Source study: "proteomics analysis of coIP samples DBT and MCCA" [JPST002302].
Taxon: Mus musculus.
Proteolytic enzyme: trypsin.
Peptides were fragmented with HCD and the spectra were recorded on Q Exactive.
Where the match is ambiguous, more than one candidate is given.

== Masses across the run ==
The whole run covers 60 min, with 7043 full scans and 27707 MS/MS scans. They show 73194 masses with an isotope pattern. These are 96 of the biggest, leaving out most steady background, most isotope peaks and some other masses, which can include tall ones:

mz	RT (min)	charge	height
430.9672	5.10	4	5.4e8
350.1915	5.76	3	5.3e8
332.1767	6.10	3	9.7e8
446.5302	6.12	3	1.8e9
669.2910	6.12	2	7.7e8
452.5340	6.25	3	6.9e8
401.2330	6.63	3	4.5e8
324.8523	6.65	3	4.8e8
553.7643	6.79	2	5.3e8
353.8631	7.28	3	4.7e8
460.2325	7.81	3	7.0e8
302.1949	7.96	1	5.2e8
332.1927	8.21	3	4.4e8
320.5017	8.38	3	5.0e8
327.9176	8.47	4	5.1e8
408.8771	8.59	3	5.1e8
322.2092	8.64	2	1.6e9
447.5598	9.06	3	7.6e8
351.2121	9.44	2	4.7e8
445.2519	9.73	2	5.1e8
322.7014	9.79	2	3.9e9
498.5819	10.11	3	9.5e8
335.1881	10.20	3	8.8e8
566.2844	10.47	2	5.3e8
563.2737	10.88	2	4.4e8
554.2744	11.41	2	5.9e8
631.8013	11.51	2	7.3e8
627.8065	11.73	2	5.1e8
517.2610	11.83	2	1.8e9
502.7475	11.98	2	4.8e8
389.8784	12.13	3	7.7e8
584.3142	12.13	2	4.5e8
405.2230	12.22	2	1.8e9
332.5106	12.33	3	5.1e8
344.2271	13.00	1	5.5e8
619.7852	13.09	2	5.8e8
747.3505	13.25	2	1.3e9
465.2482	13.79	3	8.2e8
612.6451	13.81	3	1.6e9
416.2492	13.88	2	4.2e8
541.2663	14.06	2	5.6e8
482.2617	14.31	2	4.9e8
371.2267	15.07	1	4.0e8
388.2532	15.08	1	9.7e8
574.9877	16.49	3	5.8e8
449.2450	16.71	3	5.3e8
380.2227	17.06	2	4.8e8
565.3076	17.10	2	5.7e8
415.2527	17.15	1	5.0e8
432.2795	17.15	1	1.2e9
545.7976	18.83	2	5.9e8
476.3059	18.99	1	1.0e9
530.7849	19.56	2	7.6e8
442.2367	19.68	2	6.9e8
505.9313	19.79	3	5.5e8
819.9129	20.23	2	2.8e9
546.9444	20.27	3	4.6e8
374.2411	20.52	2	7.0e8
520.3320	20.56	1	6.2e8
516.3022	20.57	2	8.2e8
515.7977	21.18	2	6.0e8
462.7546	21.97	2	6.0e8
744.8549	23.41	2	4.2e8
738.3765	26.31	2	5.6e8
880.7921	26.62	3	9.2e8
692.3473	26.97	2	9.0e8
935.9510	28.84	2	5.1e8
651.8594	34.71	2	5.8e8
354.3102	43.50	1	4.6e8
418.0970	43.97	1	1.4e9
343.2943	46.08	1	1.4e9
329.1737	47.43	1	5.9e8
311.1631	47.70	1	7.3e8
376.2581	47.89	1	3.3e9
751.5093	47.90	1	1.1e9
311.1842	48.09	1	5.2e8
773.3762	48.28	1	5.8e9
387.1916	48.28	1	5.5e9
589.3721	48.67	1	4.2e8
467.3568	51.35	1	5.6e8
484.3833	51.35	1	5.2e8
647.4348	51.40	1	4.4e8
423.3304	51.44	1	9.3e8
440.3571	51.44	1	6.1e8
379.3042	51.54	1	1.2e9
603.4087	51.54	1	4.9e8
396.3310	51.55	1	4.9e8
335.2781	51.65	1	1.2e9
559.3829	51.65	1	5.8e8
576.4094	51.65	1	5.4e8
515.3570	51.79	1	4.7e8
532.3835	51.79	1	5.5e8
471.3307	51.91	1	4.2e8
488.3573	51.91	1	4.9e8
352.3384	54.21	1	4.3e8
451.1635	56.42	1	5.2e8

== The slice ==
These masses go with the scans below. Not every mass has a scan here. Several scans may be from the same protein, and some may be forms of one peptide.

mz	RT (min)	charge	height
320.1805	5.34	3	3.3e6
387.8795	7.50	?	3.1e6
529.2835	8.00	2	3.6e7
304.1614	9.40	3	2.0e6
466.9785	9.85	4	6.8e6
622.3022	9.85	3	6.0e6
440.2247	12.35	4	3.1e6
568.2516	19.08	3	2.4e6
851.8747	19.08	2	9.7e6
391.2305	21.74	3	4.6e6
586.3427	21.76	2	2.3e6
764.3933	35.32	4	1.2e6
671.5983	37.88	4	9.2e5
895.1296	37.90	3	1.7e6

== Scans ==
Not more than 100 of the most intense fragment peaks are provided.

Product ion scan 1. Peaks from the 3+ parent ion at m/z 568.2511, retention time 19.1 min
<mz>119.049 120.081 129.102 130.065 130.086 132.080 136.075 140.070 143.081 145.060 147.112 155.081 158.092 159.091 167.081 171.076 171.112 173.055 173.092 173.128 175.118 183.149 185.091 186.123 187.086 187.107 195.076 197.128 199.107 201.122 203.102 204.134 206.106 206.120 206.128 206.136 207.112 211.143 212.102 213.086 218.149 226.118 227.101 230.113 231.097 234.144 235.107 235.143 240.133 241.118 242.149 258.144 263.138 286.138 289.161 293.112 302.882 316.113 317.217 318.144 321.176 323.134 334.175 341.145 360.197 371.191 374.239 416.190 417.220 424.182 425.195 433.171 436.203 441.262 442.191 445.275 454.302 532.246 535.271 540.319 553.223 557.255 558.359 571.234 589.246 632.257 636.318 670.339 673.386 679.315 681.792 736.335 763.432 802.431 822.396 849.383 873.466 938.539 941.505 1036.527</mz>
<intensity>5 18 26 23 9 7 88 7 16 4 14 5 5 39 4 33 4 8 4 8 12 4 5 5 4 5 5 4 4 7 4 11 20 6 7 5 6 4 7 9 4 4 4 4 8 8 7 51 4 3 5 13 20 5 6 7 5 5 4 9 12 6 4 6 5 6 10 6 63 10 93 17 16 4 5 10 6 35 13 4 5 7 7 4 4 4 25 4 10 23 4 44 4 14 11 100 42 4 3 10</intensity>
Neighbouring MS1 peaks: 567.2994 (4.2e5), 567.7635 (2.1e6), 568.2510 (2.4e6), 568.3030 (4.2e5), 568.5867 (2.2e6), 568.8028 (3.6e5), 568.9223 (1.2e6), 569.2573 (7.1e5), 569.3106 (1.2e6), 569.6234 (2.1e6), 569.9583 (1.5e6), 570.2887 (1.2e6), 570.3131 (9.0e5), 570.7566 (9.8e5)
Fragment matches: [(147.112, "y1"), (234.144, "y2"), (321.176, "y3"), (436.203, "y4"), (535.271, "y5"), (636.318, "y6"), (822.396, "y7"), (231.097, "b2"), (589.246, "b5"), (129.102, "y1-18"), (130.086, "y1-17"), (213.086, "b2-18"), (341.145, "b3-18"), (442.191, "b4-18"), (571.234, "b5-18"), (203.102, "a2"), (136.075, "Imm-Y"), (159.091, "Imm-W")]
Matches: {"ETQTEYEWTVDSSK": "99%"}

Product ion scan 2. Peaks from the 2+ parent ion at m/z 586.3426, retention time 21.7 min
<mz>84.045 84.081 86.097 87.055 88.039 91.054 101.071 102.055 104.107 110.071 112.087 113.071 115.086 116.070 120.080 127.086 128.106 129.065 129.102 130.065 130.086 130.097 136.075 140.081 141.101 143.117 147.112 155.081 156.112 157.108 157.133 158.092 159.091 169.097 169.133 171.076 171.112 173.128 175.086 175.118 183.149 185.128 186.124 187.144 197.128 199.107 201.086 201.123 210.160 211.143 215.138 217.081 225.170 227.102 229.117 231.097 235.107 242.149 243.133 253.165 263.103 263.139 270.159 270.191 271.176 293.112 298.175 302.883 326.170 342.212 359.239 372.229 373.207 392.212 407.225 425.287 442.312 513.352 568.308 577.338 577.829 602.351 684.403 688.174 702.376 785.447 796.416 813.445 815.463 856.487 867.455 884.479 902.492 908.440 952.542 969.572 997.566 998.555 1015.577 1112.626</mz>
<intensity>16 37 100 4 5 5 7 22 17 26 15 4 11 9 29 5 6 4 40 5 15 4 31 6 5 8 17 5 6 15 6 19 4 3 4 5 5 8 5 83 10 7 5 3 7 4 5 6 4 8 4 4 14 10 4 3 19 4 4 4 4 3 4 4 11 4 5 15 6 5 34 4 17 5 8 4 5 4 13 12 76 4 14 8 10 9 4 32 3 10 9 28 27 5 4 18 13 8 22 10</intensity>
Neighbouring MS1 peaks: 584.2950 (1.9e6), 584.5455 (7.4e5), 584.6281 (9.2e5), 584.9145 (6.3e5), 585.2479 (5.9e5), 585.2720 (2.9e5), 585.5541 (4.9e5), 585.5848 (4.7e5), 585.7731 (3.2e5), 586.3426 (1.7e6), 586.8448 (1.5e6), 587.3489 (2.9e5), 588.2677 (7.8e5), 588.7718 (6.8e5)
Fragment matches: [(175.118, "y1"), (359.239, "y3"), (702.376, "y6"), (815.463, "y7"), (902.492, "y8"), (1015.577, "y9"), (270.191, "b2"), (684.403, "b6"), (813.445, "b7"), (407.225, "b7^2"), (884.479, "b8"), (997.566, "b9"), (157.108, "y1-18"), (158.092, "y1-17"), (271.176, "y2-17"), (342.212, "y3-17"), (998.555, "y9-17"), (253.165, "b2-17"), (568.308, "b5-17"), (796.416, "b7-17"), (867.455, "b8-17"), (785.447, "a7"), (856.487, "a8"), (969.572, "a9"), (577.338, "p-18^2"), (577.829, "p-17^2"), (157.133, "int AL-28"), (173.128, "int LS-28"), (185.128, "int AL"), (201.086, "int EA"), (201.123, "int LS"), (229.117, "int LD"), (84.045, "Imm-E-18"), (86.097, "Imm-L/I"), (88.039, "Imm-D"), (102.055, "Imm-E"), (112.087, "Imm-R-17")]
Matches: {"RLSLDVEALR": "99%"}

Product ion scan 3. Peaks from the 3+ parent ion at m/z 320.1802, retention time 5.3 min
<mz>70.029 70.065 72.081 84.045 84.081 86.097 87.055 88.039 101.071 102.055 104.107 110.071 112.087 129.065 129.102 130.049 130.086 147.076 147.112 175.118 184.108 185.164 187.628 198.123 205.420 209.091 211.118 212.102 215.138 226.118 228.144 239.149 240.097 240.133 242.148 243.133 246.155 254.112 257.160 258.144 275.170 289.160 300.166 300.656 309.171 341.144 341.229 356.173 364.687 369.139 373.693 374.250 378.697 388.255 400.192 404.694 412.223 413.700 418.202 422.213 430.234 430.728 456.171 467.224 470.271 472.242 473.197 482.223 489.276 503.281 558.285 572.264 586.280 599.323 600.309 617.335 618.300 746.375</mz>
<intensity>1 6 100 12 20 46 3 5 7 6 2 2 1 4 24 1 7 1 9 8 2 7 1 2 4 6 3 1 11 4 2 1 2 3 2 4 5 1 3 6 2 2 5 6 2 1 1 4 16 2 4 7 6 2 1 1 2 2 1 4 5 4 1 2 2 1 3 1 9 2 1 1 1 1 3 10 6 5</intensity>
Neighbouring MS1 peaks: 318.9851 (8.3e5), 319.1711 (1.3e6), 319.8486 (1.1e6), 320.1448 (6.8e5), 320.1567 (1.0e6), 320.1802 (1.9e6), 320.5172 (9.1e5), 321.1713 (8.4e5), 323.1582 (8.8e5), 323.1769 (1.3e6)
Fragment matches: [(175.118, "y1"), (246.155, "y2"), (374.250, "y3"), (187.628, "y3^2"), (489.276, "y4"), (617.335, "y5"), (309.171, "y5^2"), (746.375, "y6"), (373.693, "y6^2"), (430.234, "y7^2"), (228.144, "y2-18"), (599.323, "y5-18"), (600.309, "y5-17"), (300.166, "y5-18^2"), (300.656, "y5-17^2"), (364.687, "y6-18^2"), (185.164, "a2"), (215.138, "int LE-28"), (243.133, "int LE"), (72.081, "Imm-V"), (84.045, "Imm-E-18"), (84.081, "Imm-K-17"), (86.097, "Imm-L/I"), (88.039, "Imm-D"), (101.071, "Imm-Q"), (102.055, "Imm-E"), (112.087, "Imm-R-17")]
Matches: {"VLEQDKAR": "99%"}

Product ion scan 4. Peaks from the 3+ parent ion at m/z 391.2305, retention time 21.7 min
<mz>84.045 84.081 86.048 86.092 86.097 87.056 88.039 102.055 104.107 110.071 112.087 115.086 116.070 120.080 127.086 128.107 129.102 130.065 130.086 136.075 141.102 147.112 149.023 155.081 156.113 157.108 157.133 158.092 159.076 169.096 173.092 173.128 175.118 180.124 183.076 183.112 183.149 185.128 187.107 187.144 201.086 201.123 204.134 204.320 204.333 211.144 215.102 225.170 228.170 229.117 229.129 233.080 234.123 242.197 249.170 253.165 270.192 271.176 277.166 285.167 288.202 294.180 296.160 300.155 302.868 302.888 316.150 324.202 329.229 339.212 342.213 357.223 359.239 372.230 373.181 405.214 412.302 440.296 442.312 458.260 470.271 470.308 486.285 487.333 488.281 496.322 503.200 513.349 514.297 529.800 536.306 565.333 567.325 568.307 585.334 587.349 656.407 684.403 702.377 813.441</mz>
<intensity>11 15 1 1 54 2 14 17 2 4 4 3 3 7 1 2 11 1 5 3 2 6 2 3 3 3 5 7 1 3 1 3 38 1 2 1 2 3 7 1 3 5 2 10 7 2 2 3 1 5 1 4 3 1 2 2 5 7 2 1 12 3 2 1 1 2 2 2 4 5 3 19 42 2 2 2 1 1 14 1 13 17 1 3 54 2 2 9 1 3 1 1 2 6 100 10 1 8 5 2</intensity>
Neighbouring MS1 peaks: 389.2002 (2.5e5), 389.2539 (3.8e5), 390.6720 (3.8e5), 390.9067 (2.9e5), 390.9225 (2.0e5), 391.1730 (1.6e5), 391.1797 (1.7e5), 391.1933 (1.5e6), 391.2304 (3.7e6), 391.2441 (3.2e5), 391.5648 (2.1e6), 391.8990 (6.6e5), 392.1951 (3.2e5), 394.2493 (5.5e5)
Same neutral mass as scan 2, at another charge and at about the same time. The peaks in common include scan 2's b2, b6, b7, y1, y3 and y6.
Fragment matches: [(175.118, "y1"), (288.202, "y2"), (359.239, "y3"), (180.124, "y3^2"), (488.281, "y4"), (587.349, "y5"), (294.180, "y5^2"), (702.377, "y6"), (270.192, "b2"), (357.223, "b3"), (470.308, "b4"), (585.334, "b5"), (684.403, "b6"), (813.441, "b7"), (157.108, "y1-18"), (158.092, "y1-17"), (271.176, "y2-17"), (342.213, "y3-17"), (470.271, "y4-18"), (253.165, "b2-17"), (127.086, "b2-17^2"), (339.212, "b3-18"), (567.325, "b5-18"), (568.307, "b5-17"), (242.197, "a2"), (329.229, "a3"), (442.312, "a4"), (656.407, "a6"), (157.133, "int AL-28"), (173.092, "int EA-28"), (173.128, "int LS-28"), (183.076, "int EA-18"), (183.112, "int LS-18"), (185.128, "int AL"), (187.107, "int DV-28"), (201.086, "int EA"), (201.123, "int LS"), (215.102, "int DV"), (229.117, "int LD"), (300.155, "int VEA"), (316.150, "int SLD"), (84.045, "Imm-E-18"), (86.097, "Imm-L/I"), (88.039, "Imm-D"), (102.055, "Imm-E"), (112.087, "Imm-R-17")]
Matches: {"RLSLDVEALR": "99%"}

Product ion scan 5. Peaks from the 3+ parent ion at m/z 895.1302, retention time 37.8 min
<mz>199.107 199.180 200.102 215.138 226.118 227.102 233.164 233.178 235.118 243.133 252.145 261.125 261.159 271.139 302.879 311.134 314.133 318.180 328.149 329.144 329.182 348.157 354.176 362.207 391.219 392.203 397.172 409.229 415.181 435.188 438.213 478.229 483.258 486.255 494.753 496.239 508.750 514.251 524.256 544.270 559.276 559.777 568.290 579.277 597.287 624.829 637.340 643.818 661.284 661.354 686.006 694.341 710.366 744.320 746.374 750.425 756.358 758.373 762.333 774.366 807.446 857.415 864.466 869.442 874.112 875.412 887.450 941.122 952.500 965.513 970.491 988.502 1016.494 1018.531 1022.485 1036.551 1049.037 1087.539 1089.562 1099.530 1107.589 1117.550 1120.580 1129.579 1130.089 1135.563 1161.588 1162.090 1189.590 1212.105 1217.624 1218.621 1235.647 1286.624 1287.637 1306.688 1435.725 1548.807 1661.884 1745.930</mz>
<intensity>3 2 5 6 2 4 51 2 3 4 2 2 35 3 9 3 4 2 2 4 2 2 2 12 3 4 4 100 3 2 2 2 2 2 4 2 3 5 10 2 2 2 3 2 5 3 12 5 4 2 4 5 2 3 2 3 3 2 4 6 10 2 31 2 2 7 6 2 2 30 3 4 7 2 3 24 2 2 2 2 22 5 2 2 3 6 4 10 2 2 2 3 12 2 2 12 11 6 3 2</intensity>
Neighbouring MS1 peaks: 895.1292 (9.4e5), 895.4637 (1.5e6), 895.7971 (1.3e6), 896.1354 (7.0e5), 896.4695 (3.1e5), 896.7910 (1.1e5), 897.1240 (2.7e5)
Fragment matches: [(409.229, "y3"), (524.256, "y4"), (637.340, "y5"), (750.425, "y6"), (807.446, "y7"), (864.466, "y8"), (965.513, "y9"), (483.258, "y9^2"), (1036.551, "y10"), (1107.589, "y11"), (1235.647, "y12"), (1306.688, "y13"), (1435.725, "y14"), (1548.807, "y15"), (1661.884, "y16"), (1161.588, "y22^2"), (1212.105, "y23^2"), (261.159, "b2"), (362.207, "b3"), (1022.485, "b9"), (1135.563, "b10"), (391.219, "y3-18"), (392.203, "y3-17"), (1018.531, "y10-18"), (1217.624, "y12-18"), (1218.621, "y12-17"), (758.373, "b7-18"), (1117.550, "b10-18"), (233.164, "a2"), (199.107, "int TP"), (200.102, "int AQ"), (215.138, "int IT"), (227.102, "int PE"), (235.118, "int PH"), (243.133, "int LE"), (261.125, "int M(ox)L"), (271.139, "int AQA"), (311.134, "int EAQ-18"), (314.133, "int PES"), (328.149, "int TPE"), (329.144, "int EAQ"), (329.182, "int TGGI"), (348.157, "int TVM(ox)"), (415.181, "int TPES"), (435.188, "int STVM(ox)"), (514.251, "int PESTV"), (661.284, "int PESTVM(ox)"), (1162.090, "y22^2+i")]
Matches: {"FITPESTVM(ox)LLEAQAATGGIIDPHR": "99%"}

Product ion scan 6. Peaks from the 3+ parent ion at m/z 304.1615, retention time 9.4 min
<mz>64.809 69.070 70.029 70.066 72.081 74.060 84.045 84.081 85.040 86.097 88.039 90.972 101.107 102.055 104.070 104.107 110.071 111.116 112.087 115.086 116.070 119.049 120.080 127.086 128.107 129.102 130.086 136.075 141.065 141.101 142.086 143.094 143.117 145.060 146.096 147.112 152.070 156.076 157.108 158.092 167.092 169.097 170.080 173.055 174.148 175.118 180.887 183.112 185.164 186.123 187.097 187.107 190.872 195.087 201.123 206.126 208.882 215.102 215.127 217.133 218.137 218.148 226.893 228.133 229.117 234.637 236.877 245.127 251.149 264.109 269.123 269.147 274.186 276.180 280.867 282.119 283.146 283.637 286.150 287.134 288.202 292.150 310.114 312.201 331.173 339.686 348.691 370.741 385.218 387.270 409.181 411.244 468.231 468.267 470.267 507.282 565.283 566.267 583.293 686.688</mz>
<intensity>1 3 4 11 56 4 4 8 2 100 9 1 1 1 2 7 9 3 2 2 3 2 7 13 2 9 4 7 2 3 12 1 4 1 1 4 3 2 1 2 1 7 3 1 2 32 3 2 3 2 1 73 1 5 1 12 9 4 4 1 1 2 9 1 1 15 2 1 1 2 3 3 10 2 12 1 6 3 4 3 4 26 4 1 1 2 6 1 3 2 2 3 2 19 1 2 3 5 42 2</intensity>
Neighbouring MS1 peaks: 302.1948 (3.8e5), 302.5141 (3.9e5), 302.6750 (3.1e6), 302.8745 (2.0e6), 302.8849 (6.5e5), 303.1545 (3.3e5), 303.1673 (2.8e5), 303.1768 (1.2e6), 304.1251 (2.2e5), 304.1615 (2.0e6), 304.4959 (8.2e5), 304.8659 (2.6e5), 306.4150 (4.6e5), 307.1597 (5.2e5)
Fragment matches: [(175.118, "y1"), (274.186, "y2"), (411.244, "y3"), (206.126, "y3^2"), (468.267, "y4"), (234.637, "y4^2"), (583.293, "y5"), (292.150, "y5^2"), (348.691, "y6^2"), (215.102, "b2"), (157.108, "y1-18"), (158.092, "y1-17"), (565.283, "y5-18"), (566.267, "y5-17"), (283.146, "y5-18^2"), (283.637, "y5-17^2"), (339.686, "y6-18^2"), (88.039, "a1"), (187.107, "a2"), (145.060, "int DG-28"), (167.092, "int GH-28"), (173.055, "int DG"), (195.087, "int GH"), (201.123, "int LD-28"), (229.117, "int LD"), (310.114, "int DGH"), (409.181, "int DGHV"), (72.081, "Imm-V"), (86.097, "Imm-L/I"), (110.071, "Imm-H"), (112.087, "Imm-R-17")]
Matches: {"DVLDGHVR": "99%"}

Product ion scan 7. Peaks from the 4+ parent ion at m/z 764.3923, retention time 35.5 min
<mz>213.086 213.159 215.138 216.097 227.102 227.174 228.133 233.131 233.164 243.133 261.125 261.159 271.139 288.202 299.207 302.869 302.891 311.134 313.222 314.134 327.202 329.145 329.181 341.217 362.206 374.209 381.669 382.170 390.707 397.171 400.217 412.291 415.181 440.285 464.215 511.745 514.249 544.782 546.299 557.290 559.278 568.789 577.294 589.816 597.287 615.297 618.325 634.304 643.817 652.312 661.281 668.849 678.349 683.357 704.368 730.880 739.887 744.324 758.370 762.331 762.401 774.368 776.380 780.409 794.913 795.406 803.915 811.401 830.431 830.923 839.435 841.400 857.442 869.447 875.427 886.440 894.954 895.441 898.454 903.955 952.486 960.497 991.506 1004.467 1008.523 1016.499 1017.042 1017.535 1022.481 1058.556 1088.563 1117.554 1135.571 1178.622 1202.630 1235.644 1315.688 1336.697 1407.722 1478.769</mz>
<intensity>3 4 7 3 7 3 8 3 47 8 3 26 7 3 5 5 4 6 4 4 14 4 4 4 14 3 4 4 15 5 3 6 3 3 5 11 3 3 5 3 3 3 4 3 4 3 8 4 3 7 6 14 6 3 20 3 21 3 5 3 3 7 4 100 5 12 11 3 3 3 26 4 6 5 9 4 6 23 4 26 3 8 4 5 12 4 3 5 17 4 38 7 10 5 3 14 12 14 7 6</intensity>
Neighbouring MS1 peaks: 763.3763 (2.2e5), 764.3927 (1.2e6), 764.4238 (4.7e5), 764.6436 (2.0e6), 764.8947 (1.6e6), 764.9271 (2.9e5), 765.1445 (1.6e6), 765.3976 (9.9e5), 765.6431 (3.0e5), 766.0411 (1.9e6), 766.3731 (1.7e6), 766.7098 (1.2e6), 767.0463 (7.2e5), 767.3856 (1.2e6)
Against scan 5, the neutral mass is about 371.17 Da heavier. Shared peaks include that scan's b2, b3, b9 and b10. Moved by the same mass: that scan's y3 to 780.409 (y6 here), y4 to 895.441 (y7 here), y5 to 1008.523 (y8 here), y7 to 1178.622 (y10 here), y8 to 1235.644 (y11 here).
Fragment matches: [(546.299, "y4"), (683.357, "y5"), (780.409, "y6"), (390.707, "y6^2"), (895.441, "y7"), (1008.523, "y8"), (1178.622, "y10"), (589.816, "y10^2"), (1235.644, "y11"), (618.325, "y11^2"), (1336.697, "y12"), (668.849, "y12^2"), (1407.722, "y13"), (704.368, "y13^2"), (1478.769, "y14"), (739.887, "y14^2"), (803.915, "y15^2"), (839.435, "y16^2"), (903.955, "y17^2"), (960.497, "y18^2"), (1017.042, "y19^2"), (898.454, "y25^3"), (261.159, "b2"), (362.206, "b3"), (776.380, "b7"), (1022.481, "b9"), (1135.571, "b10"), (762.401, "y6-18"), (730.880, "y14-18^2"), (794.913, "y15-18^2"), (795.406, "y15-17^2"), (830.431, "y16-18^2"), (830.923, "y16-17^2"), (894.954, "y17-18^2"), (758.370, "b7-18"), (857.442, "b8-18"), (1004.467, "b9-18"), (1117.554, "b10-18"), (233.164, "a2"), (213.086, "int DP"), (215.138, "int IT"), (216.097, "int TGG"), (227.102, "int PE"), (227.174, "int LL"), (228.133, "int GGI"), (233.131, "int M(ox)L-28"), (243.133, "int LE"), (261.125, "int M(ox)L"), (271.139, "int AQA"), (311.134, "int EAQ-18"), (314.134, "int PES"), (329.145, "int EAQ"), (329.181, "int TGGI"), (341.217, "int GGII"), (374.209, "int M(ox)LL"), (415.181, "int TPES"), (514.249, "int PESTV"), (634.304, "int PHRNE"), (661.281, "int PESTVM(ox)"), (1017.535, "y19^2+i")]
Matches: {"FITPESTVM(ox)LLEAQAATGGIIDPHRNEK": "99%"}

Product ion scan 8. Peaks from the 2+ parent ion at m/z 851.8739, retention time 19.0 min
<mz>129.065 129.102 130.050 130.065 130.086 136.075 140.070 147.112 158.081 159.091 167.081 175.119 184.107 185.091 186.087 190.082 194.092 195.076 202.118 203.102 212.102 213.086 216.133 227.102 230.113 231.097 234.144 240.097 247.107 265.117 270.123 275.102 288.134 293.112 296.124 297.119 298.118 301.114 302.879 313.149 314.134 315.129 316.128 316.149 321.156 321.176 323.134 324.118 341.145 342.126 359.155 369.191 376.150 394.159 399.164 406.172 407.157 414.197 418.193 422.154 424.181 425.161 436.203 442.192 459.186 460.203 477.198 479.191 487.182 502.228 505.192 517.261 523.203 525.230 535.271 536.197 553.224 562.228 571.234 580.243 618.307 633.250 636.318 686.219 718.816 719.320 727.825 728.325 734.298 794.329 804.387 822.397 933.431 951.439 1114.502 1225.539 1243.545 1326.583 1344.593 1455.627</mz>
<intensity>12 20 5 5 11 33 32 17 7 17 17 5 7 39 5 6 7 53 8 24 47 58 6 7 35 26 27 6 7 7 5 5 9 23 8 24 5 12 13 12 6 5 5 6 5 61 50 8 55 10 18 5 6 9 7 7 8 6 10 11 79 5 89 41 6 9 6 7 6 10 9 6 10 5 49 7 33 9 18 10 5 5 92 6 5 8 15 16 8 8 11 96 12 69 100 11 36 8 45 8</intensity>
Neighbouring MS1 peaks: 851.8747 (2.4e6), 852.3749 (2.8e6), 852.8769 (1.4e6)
Same neutral mass as scan 1, at another charge and at about the same time. Recurring here: that scan's b2, y1, y2, y3, y4, y5, y6 and y7.
Fragment matches: [(147.112, "y1"), (234.144, "y2"), (321.176, "y3"), (436.203, "y4"), (535.271, "y5"), (636.318, "y6"), (822.397, "y7"), (951.439, "y8"), (1114.502, "y9"), (1243.545, "y10"), (1344.593, "y11"), (231.097, "b2"), (359.155, "b3"), (460.203, "b4"), (129.102, "y1-18"), (130.086, "y1-17"), (216.133, "y2-18"), (418.193, "y4-18"), (517.261, "y5-18"), (618.307, "y6-18"), (804.387, "y7-18"), (933.431, "y8-18"), (1225.539, "y10-18"), (1326.583, "y11-18"), (1455.627, "y12-17"), (727.825, "y12-18^2"), (213.086, "b2-18"), (341.145, "b3-18"), (342.126, "b3-17"), (442.192, "b4-18"), (571.234, "b5-18"), (734.298, "b6-18"), (203.102, "a2"), (202.118, "int TQ-28"), (212.102, "int TQ-18"), (230.113, "int TQ"), (265.117, "int EY-28"), (270.123, "int WT-18"), (275.102, "int EY-18"), (288.134, "int WT"), (293.112, "int EY"), (298.118, "int EW-18"), (316.128, "int EW"), (316.149, "int TVD"), (376.150, "int TEY-18"), (394.159, "int TEY"), (422.154, "int EYE"), (479.191, "int YEW"), (502.228, "int WTVD"), (523.203, "int TEYE"), (136.075, "Imm-Y"), (159.091, "Imm-W"), (728.325, "y12-18^2+i")]
Matches: {"ETQTEYEWTVDSSK": "99%"}

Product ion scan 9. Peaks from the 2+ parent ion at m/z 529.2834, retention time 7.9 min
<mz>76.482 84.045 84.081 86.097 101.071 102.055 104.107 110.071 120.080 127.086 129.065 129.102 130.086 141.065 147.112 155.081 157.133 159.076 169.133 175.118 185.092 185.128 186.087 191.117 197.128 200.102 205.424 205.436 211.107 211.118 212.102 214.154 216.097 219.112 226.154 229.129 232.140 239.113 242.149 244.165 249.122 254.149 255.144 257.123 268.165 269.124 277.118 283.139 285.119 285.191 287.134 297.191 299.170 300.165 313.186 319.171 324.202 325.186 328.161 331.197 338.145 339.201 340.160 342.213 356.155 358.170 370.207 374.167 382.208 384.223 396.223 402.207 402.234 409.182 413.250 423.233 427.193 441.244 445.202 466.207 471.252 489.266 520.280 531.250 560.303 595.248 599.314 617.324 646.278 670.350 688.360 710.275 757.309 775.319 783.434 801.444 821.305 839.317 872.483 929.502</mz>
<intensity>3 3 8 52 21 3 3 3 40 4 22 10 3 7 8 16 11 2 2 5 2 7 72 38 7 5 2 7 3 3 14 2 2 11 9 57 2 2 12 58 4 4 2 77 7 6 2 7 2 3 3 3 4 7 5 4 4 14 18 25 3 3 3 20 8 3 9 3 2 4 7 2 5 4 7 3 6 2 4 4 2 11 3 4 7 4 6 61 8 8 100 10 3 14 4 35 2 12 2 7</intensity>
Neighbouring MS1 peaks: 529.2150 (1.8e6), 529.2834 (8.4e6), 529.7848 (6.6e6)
Fragment matches: [(147.112, "y1"), (244.165, "y2"), (331.197, "y3"), (402.234, "y4"), (489.266, "y5"), (560.303, "y6"), (617.324, "y7"), (688.360, "y8"), (801.444, "y9"), (872.483, "y10"), (929.502, "y11"), (129.065, "b2"), (186.087, "b3"), (257.123, "b4"), (370.207, "b5"), (441.244, "b6"), (129.102, "y1-18"), (130.086, "y1-17"), (226.154, "y2-18"), (313.186, "y3-18"), (384.223, "y4-18"), (471.252, "y5-18"), (599.314, "y7-18"), (670.350, "y8-18"), (783.434, "y9-18"), (239.113, "b4-18"), (423.233, "b6-18"), (101.071, "a2"), (229.129, "a4"), (342.213, "a5"), (413.250, "a6"), (520.280, "p-18^2"), (141.065, "int AS-18"), (157.133, "int AI-28"), (159.076, "int AS"), (185.092, "int SP"), (185.128, "int AI"), (200.102, "int AGA"), (216.097, "int GAS"), (242.149, "int GAI"), (287.134, "int AGAS"), (84.081, "Imm-K-17"), (86.097, "Imm-L/I")]
Matches: {"GAGAIAGASASPK": "99%"}

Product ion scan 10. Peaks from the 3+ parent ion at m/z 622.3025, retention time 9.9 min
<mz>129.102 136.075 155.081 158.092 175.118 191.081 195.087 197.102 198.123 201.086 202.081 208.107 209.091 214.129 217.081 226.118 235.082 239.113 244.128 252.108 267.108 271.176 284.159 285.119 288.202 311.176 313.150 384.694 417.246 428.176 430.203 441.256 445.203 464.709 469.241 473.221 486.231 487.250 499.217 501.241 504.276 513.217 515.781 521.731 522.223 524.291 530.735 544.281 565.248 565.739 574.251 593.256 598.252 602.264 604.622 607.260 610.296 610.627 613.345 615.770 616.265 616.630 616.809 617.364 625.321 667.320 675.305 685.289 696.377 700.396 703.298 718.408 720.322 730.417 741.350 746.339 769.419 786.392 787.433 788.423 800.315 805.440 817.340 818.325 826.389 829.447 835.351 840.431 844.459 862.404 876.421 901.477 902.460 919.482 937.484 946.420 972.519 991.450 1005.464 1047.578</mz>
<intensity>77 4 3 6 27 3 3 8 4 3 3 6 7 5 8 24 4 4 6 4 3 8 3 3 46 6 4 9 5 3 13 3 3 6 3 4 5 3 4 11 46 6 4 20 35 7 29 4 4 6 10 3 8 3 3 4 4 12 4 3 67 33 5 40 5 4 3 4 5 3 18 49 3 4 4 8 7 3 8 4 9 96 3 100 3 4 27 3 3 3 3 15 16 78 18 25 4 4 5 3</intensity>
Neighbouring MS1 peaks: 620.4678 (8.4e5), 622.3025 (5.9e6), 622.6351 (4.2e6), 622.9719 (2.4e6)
Fragment matches: [(175.118, "y1"), (288.202, "y2"), (417.246, "y3"), (504.276, "y4"), (617.364, "y5"), (718.408, "y6"), (805.440, "y7"), (919.482, "y8"), (1047.578, "y9"), (524.291, "y9^2"), (625.321, "y11^2"), (826.389, "y15^2"), (214.129, "b2"), (430.203, "b4"), (501.241, "b5"), (616.265, "b6"), (703.298, "b7"), (818.325, "b8"), (946.420, "b9"), (530.735, "b10^2"), (574.251, "b11^2"), (158.092, "y1-17"), (271.176, "y2-17"), (487.250, "y4-17"), (244.128, "y4-17^2"), (700.396, "y6-18"), (787.433, "y7-18"), (901.477, "y8-18"), (902.460, "y8-17"), (515.781, "y9-17^2"), (616.809, "y11-17^2"), (197.102, "b2-17"), (598.252, "b6-18"), (685.289, "b7-18"), (800.315, "b8-18"), (464.709, "b9-18^2"), (521.731, "b10-18^2"), (522.223, "b10-17^2"), (565.248, "b11-18^2"), (565.739, "b11-17^2"), (615.770, "b12-18^2"), (675.305, "a7"), (616.630, "p-17^3"), (201.086, "int EA"), (202.081, "int NS"), (217.081, "int SE"), (445.203, "int SDKN")]
Matches: {"GRSEADSDKNSTISELR": "99%"}

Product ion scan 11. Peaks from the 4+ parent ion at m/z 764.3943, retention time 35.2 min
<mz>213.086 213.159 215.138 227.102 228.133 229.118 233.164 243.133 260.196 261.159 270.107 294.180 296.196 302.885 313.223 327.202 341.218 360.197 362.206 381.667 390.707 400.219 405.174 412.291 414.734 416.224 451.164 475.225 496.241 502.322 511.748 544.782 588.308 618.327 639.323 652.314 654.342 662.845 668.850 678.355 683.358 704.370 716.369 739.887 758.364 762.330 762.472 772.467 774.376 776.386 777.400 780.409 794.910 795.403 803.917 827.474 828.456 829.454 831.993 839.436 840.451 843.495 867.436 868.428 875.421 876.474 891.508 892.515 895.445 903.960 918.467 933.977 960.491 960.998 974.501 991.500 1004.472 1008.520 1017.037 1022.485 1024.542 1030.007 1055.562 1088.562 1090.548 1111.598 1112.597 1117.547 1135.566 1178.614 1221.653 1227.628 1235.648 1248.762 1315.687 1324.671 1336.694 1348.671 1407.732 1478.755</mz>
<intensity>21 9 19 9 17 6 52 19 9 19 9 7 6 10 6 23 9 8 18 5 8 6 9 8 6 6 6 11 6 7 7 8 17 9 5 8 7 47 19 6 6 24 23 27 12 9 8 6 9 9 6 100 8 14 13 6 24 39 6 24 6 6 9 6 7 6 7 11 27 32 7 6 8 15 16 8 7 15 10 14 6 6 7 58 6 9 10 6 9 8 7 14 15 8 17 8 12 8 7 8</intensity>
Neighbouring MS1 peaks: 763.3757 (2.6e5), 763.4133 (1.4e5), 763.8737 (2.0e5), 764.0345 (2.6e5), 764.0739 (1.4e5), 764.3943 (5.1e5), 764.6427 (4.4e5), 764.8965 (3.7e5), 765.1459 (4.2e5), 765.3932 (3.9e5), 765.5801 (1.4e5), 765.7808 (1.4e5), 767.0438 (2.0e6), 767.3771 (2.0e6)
The same precursor as scan 7 and at about the same time. The peaks in common include scan 7's y13^2, y14, y14^2, y15^2, y16^2, y17^2, y18^2 and y19^2.
Fragment matches: [(683.358, "y5"), (780.409, "y6"), (390.707, "y6^2"), (895.445, "y7"), (1008.520, "y8"), (1178.614, "y10"), (1235.648, "y11"), (618.327, "y11^2"), (1336.694, "y12"), (668.850, "y12^2"), (1407.732, "y13"), (704.370, "y13^2"), (1478.755, "y14"), (739.887, "y14^2"), (803.917, "y15^2"), (839.436, "y16^2"), (903.960, "y17^2"), (960.491, "y18^2"), (1017.037, "y19^2"), (678.355, "y19^3"), (1090.548, "y20^2"), (261.159, "b2"), (362.206, "b3"), (588.308, "b5"), (776.386, "b7"), (1022.485, "b9"), (1135.566, "b10"), (991.500, "y8-17"), (794.910, "y15-18^2"), (795.403, "y15-17^2"), (758.364, "b7-18"), (1004.472, "b9-18"), (1117.547, "b10-18"), (1324.671, "b25-17^2"), (233.164, "a2"), (213.086, "int DP"), (215.138, "int IT"), (227.102, "int PE"), (228.133, "int GGI"), (229.118, "int ID"), (243.133, "int LE"), (341.218, "int GGII"), (360.197, "int VM(ox)L"), (960.998, "y18^2+i")]
Matches: {"FITPESTVM(ox)LLEAQAATGGIIDPHRNEK": "99%"}

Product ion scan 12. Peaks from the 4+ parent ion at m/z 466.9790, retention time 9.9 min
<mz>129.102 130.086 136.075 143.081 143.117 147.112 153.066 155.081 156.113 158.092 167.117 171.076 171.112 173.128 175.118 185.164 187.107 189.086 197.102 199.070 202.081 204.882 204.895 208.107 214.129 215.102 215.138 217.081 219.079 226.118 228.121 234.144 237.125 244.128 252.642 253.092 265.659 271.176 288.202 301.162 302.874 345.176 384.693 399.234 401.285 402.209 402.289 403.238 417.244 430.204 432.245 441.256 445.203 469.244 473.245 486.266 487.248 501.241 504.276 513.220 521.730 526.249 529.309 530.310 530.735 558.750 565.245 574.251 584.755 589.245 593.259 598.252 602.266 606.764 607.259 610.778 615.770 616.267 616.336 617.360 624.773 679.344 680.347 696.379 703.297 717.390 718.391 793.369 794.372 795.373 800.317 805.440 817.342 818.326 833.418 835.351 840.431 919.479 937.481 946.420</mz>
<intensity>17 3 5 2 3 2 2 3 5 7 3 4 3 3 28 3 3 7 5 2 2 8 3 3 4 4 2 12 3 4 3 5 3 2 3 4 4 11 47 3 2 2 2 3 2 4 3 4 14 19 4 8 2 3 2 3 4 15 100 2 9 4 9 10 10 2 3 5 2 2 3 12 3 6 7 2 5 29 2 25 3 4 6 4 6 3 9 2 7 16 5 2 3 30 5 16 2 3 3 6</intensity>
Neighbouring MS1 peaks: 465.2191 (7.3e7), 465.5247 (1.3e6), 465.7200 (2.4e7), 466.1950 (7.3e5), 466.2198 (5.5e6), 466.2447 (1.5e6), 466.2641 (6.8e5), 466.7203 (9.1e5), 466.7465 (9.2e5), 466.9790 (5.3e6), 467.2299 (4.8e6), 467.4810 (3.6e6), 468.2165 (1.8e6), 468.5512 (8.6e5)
Same neutral mass as scan 10, in a different charge state and at about the same time. Recurring here: scan 10's b11^2, y1, y2, y3, y4, y5, y7 and y8.
Fragment matches: [(175.118, "y1"), (288.202, "y2"), (417.244, "y3"), (504.276, "y4"), (252.642, "y4^2"), (617.360, "y5"), (805.440, "y7"), (919.479, "y8"), (214.129, "b2"), (301.162, "b3"), (430.204, "b4"), (501.241, "b5"), (616.267, "b6"), (703.297, "b7"), (818.326, "b8"), (946.420, "b9"), (530.735, "b10^2"), (574.251, "b11^2"), (624.773, "b12^2"), (158.092, "y1-17"), (271.176, "y2-17"), (399.234, "y3-18"), (486.266, "y4-18"), (487.248, "y4-17"), (244.128, "y4-17^2"), (197.102, "b2-17"), (598.252, "b6-18"), (800.317, "b8-18"), (521.730, "b10-18^2"), (565.245, "b11-18^2"), (615.770, "b12-18^2"), (402.209, "a4"), (473.245, "a5"), (171.076, "int ST-18"), (189.086, "int ST"), (199.070, "int SE-18"), (202.081, "int NS"), (215.138, "int TI"), (217.081, "int SE"), (445.203, "int SDKN")]
Matches: {"GRSEADSDKNSTISELR": "99%"}

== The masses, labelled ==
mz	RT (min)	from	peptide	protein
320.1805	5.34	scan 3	VLEQDKAR	Dsp
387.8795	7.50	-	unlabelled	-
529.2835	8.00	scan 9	GAGAIAGASASPK	Dsp
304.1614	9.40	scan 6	DVLDGHVR	Dsp
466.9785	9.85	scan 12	GRSEADSDKNSTISELR	Dsp
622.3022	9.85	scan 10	GRSEADSDKNSTISELR	Dsp
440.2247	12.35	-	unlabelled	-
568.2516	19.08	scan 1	ETQTEYEWTVDSSK	Dsp
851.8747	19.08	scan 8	ETQTEYEWTVDSSK	Dsp
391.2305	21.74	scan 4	RLSLDVEALR	Dsp
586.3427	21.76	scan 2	RLSLDVEALR	Dsp
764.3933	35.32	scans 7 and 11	FITPESTVM(ox)LLEAQAATGGIIDPHRNEK	Dsp
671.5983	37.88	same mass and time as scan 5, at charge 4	FITPESTVM(ox)LLEAQAATGGIIDPHR	Dsp
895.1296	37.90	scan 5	FITPESTVM(ox)LLEAQAATGGIIDPHR	Dsp

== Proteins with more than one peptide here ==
- Scans 1, 2, 3, 4, 5, 6, 7, 8, 9, 10, 11 and 12: 8 peptides of Desmoplakin (Dsp, E9Q557). These scans cover residues 1650-1657, 1668-1677, 1749-1765, 1833-1840, 1964-1977, 2026-2038 and 2051-2078 of its 2883 residues.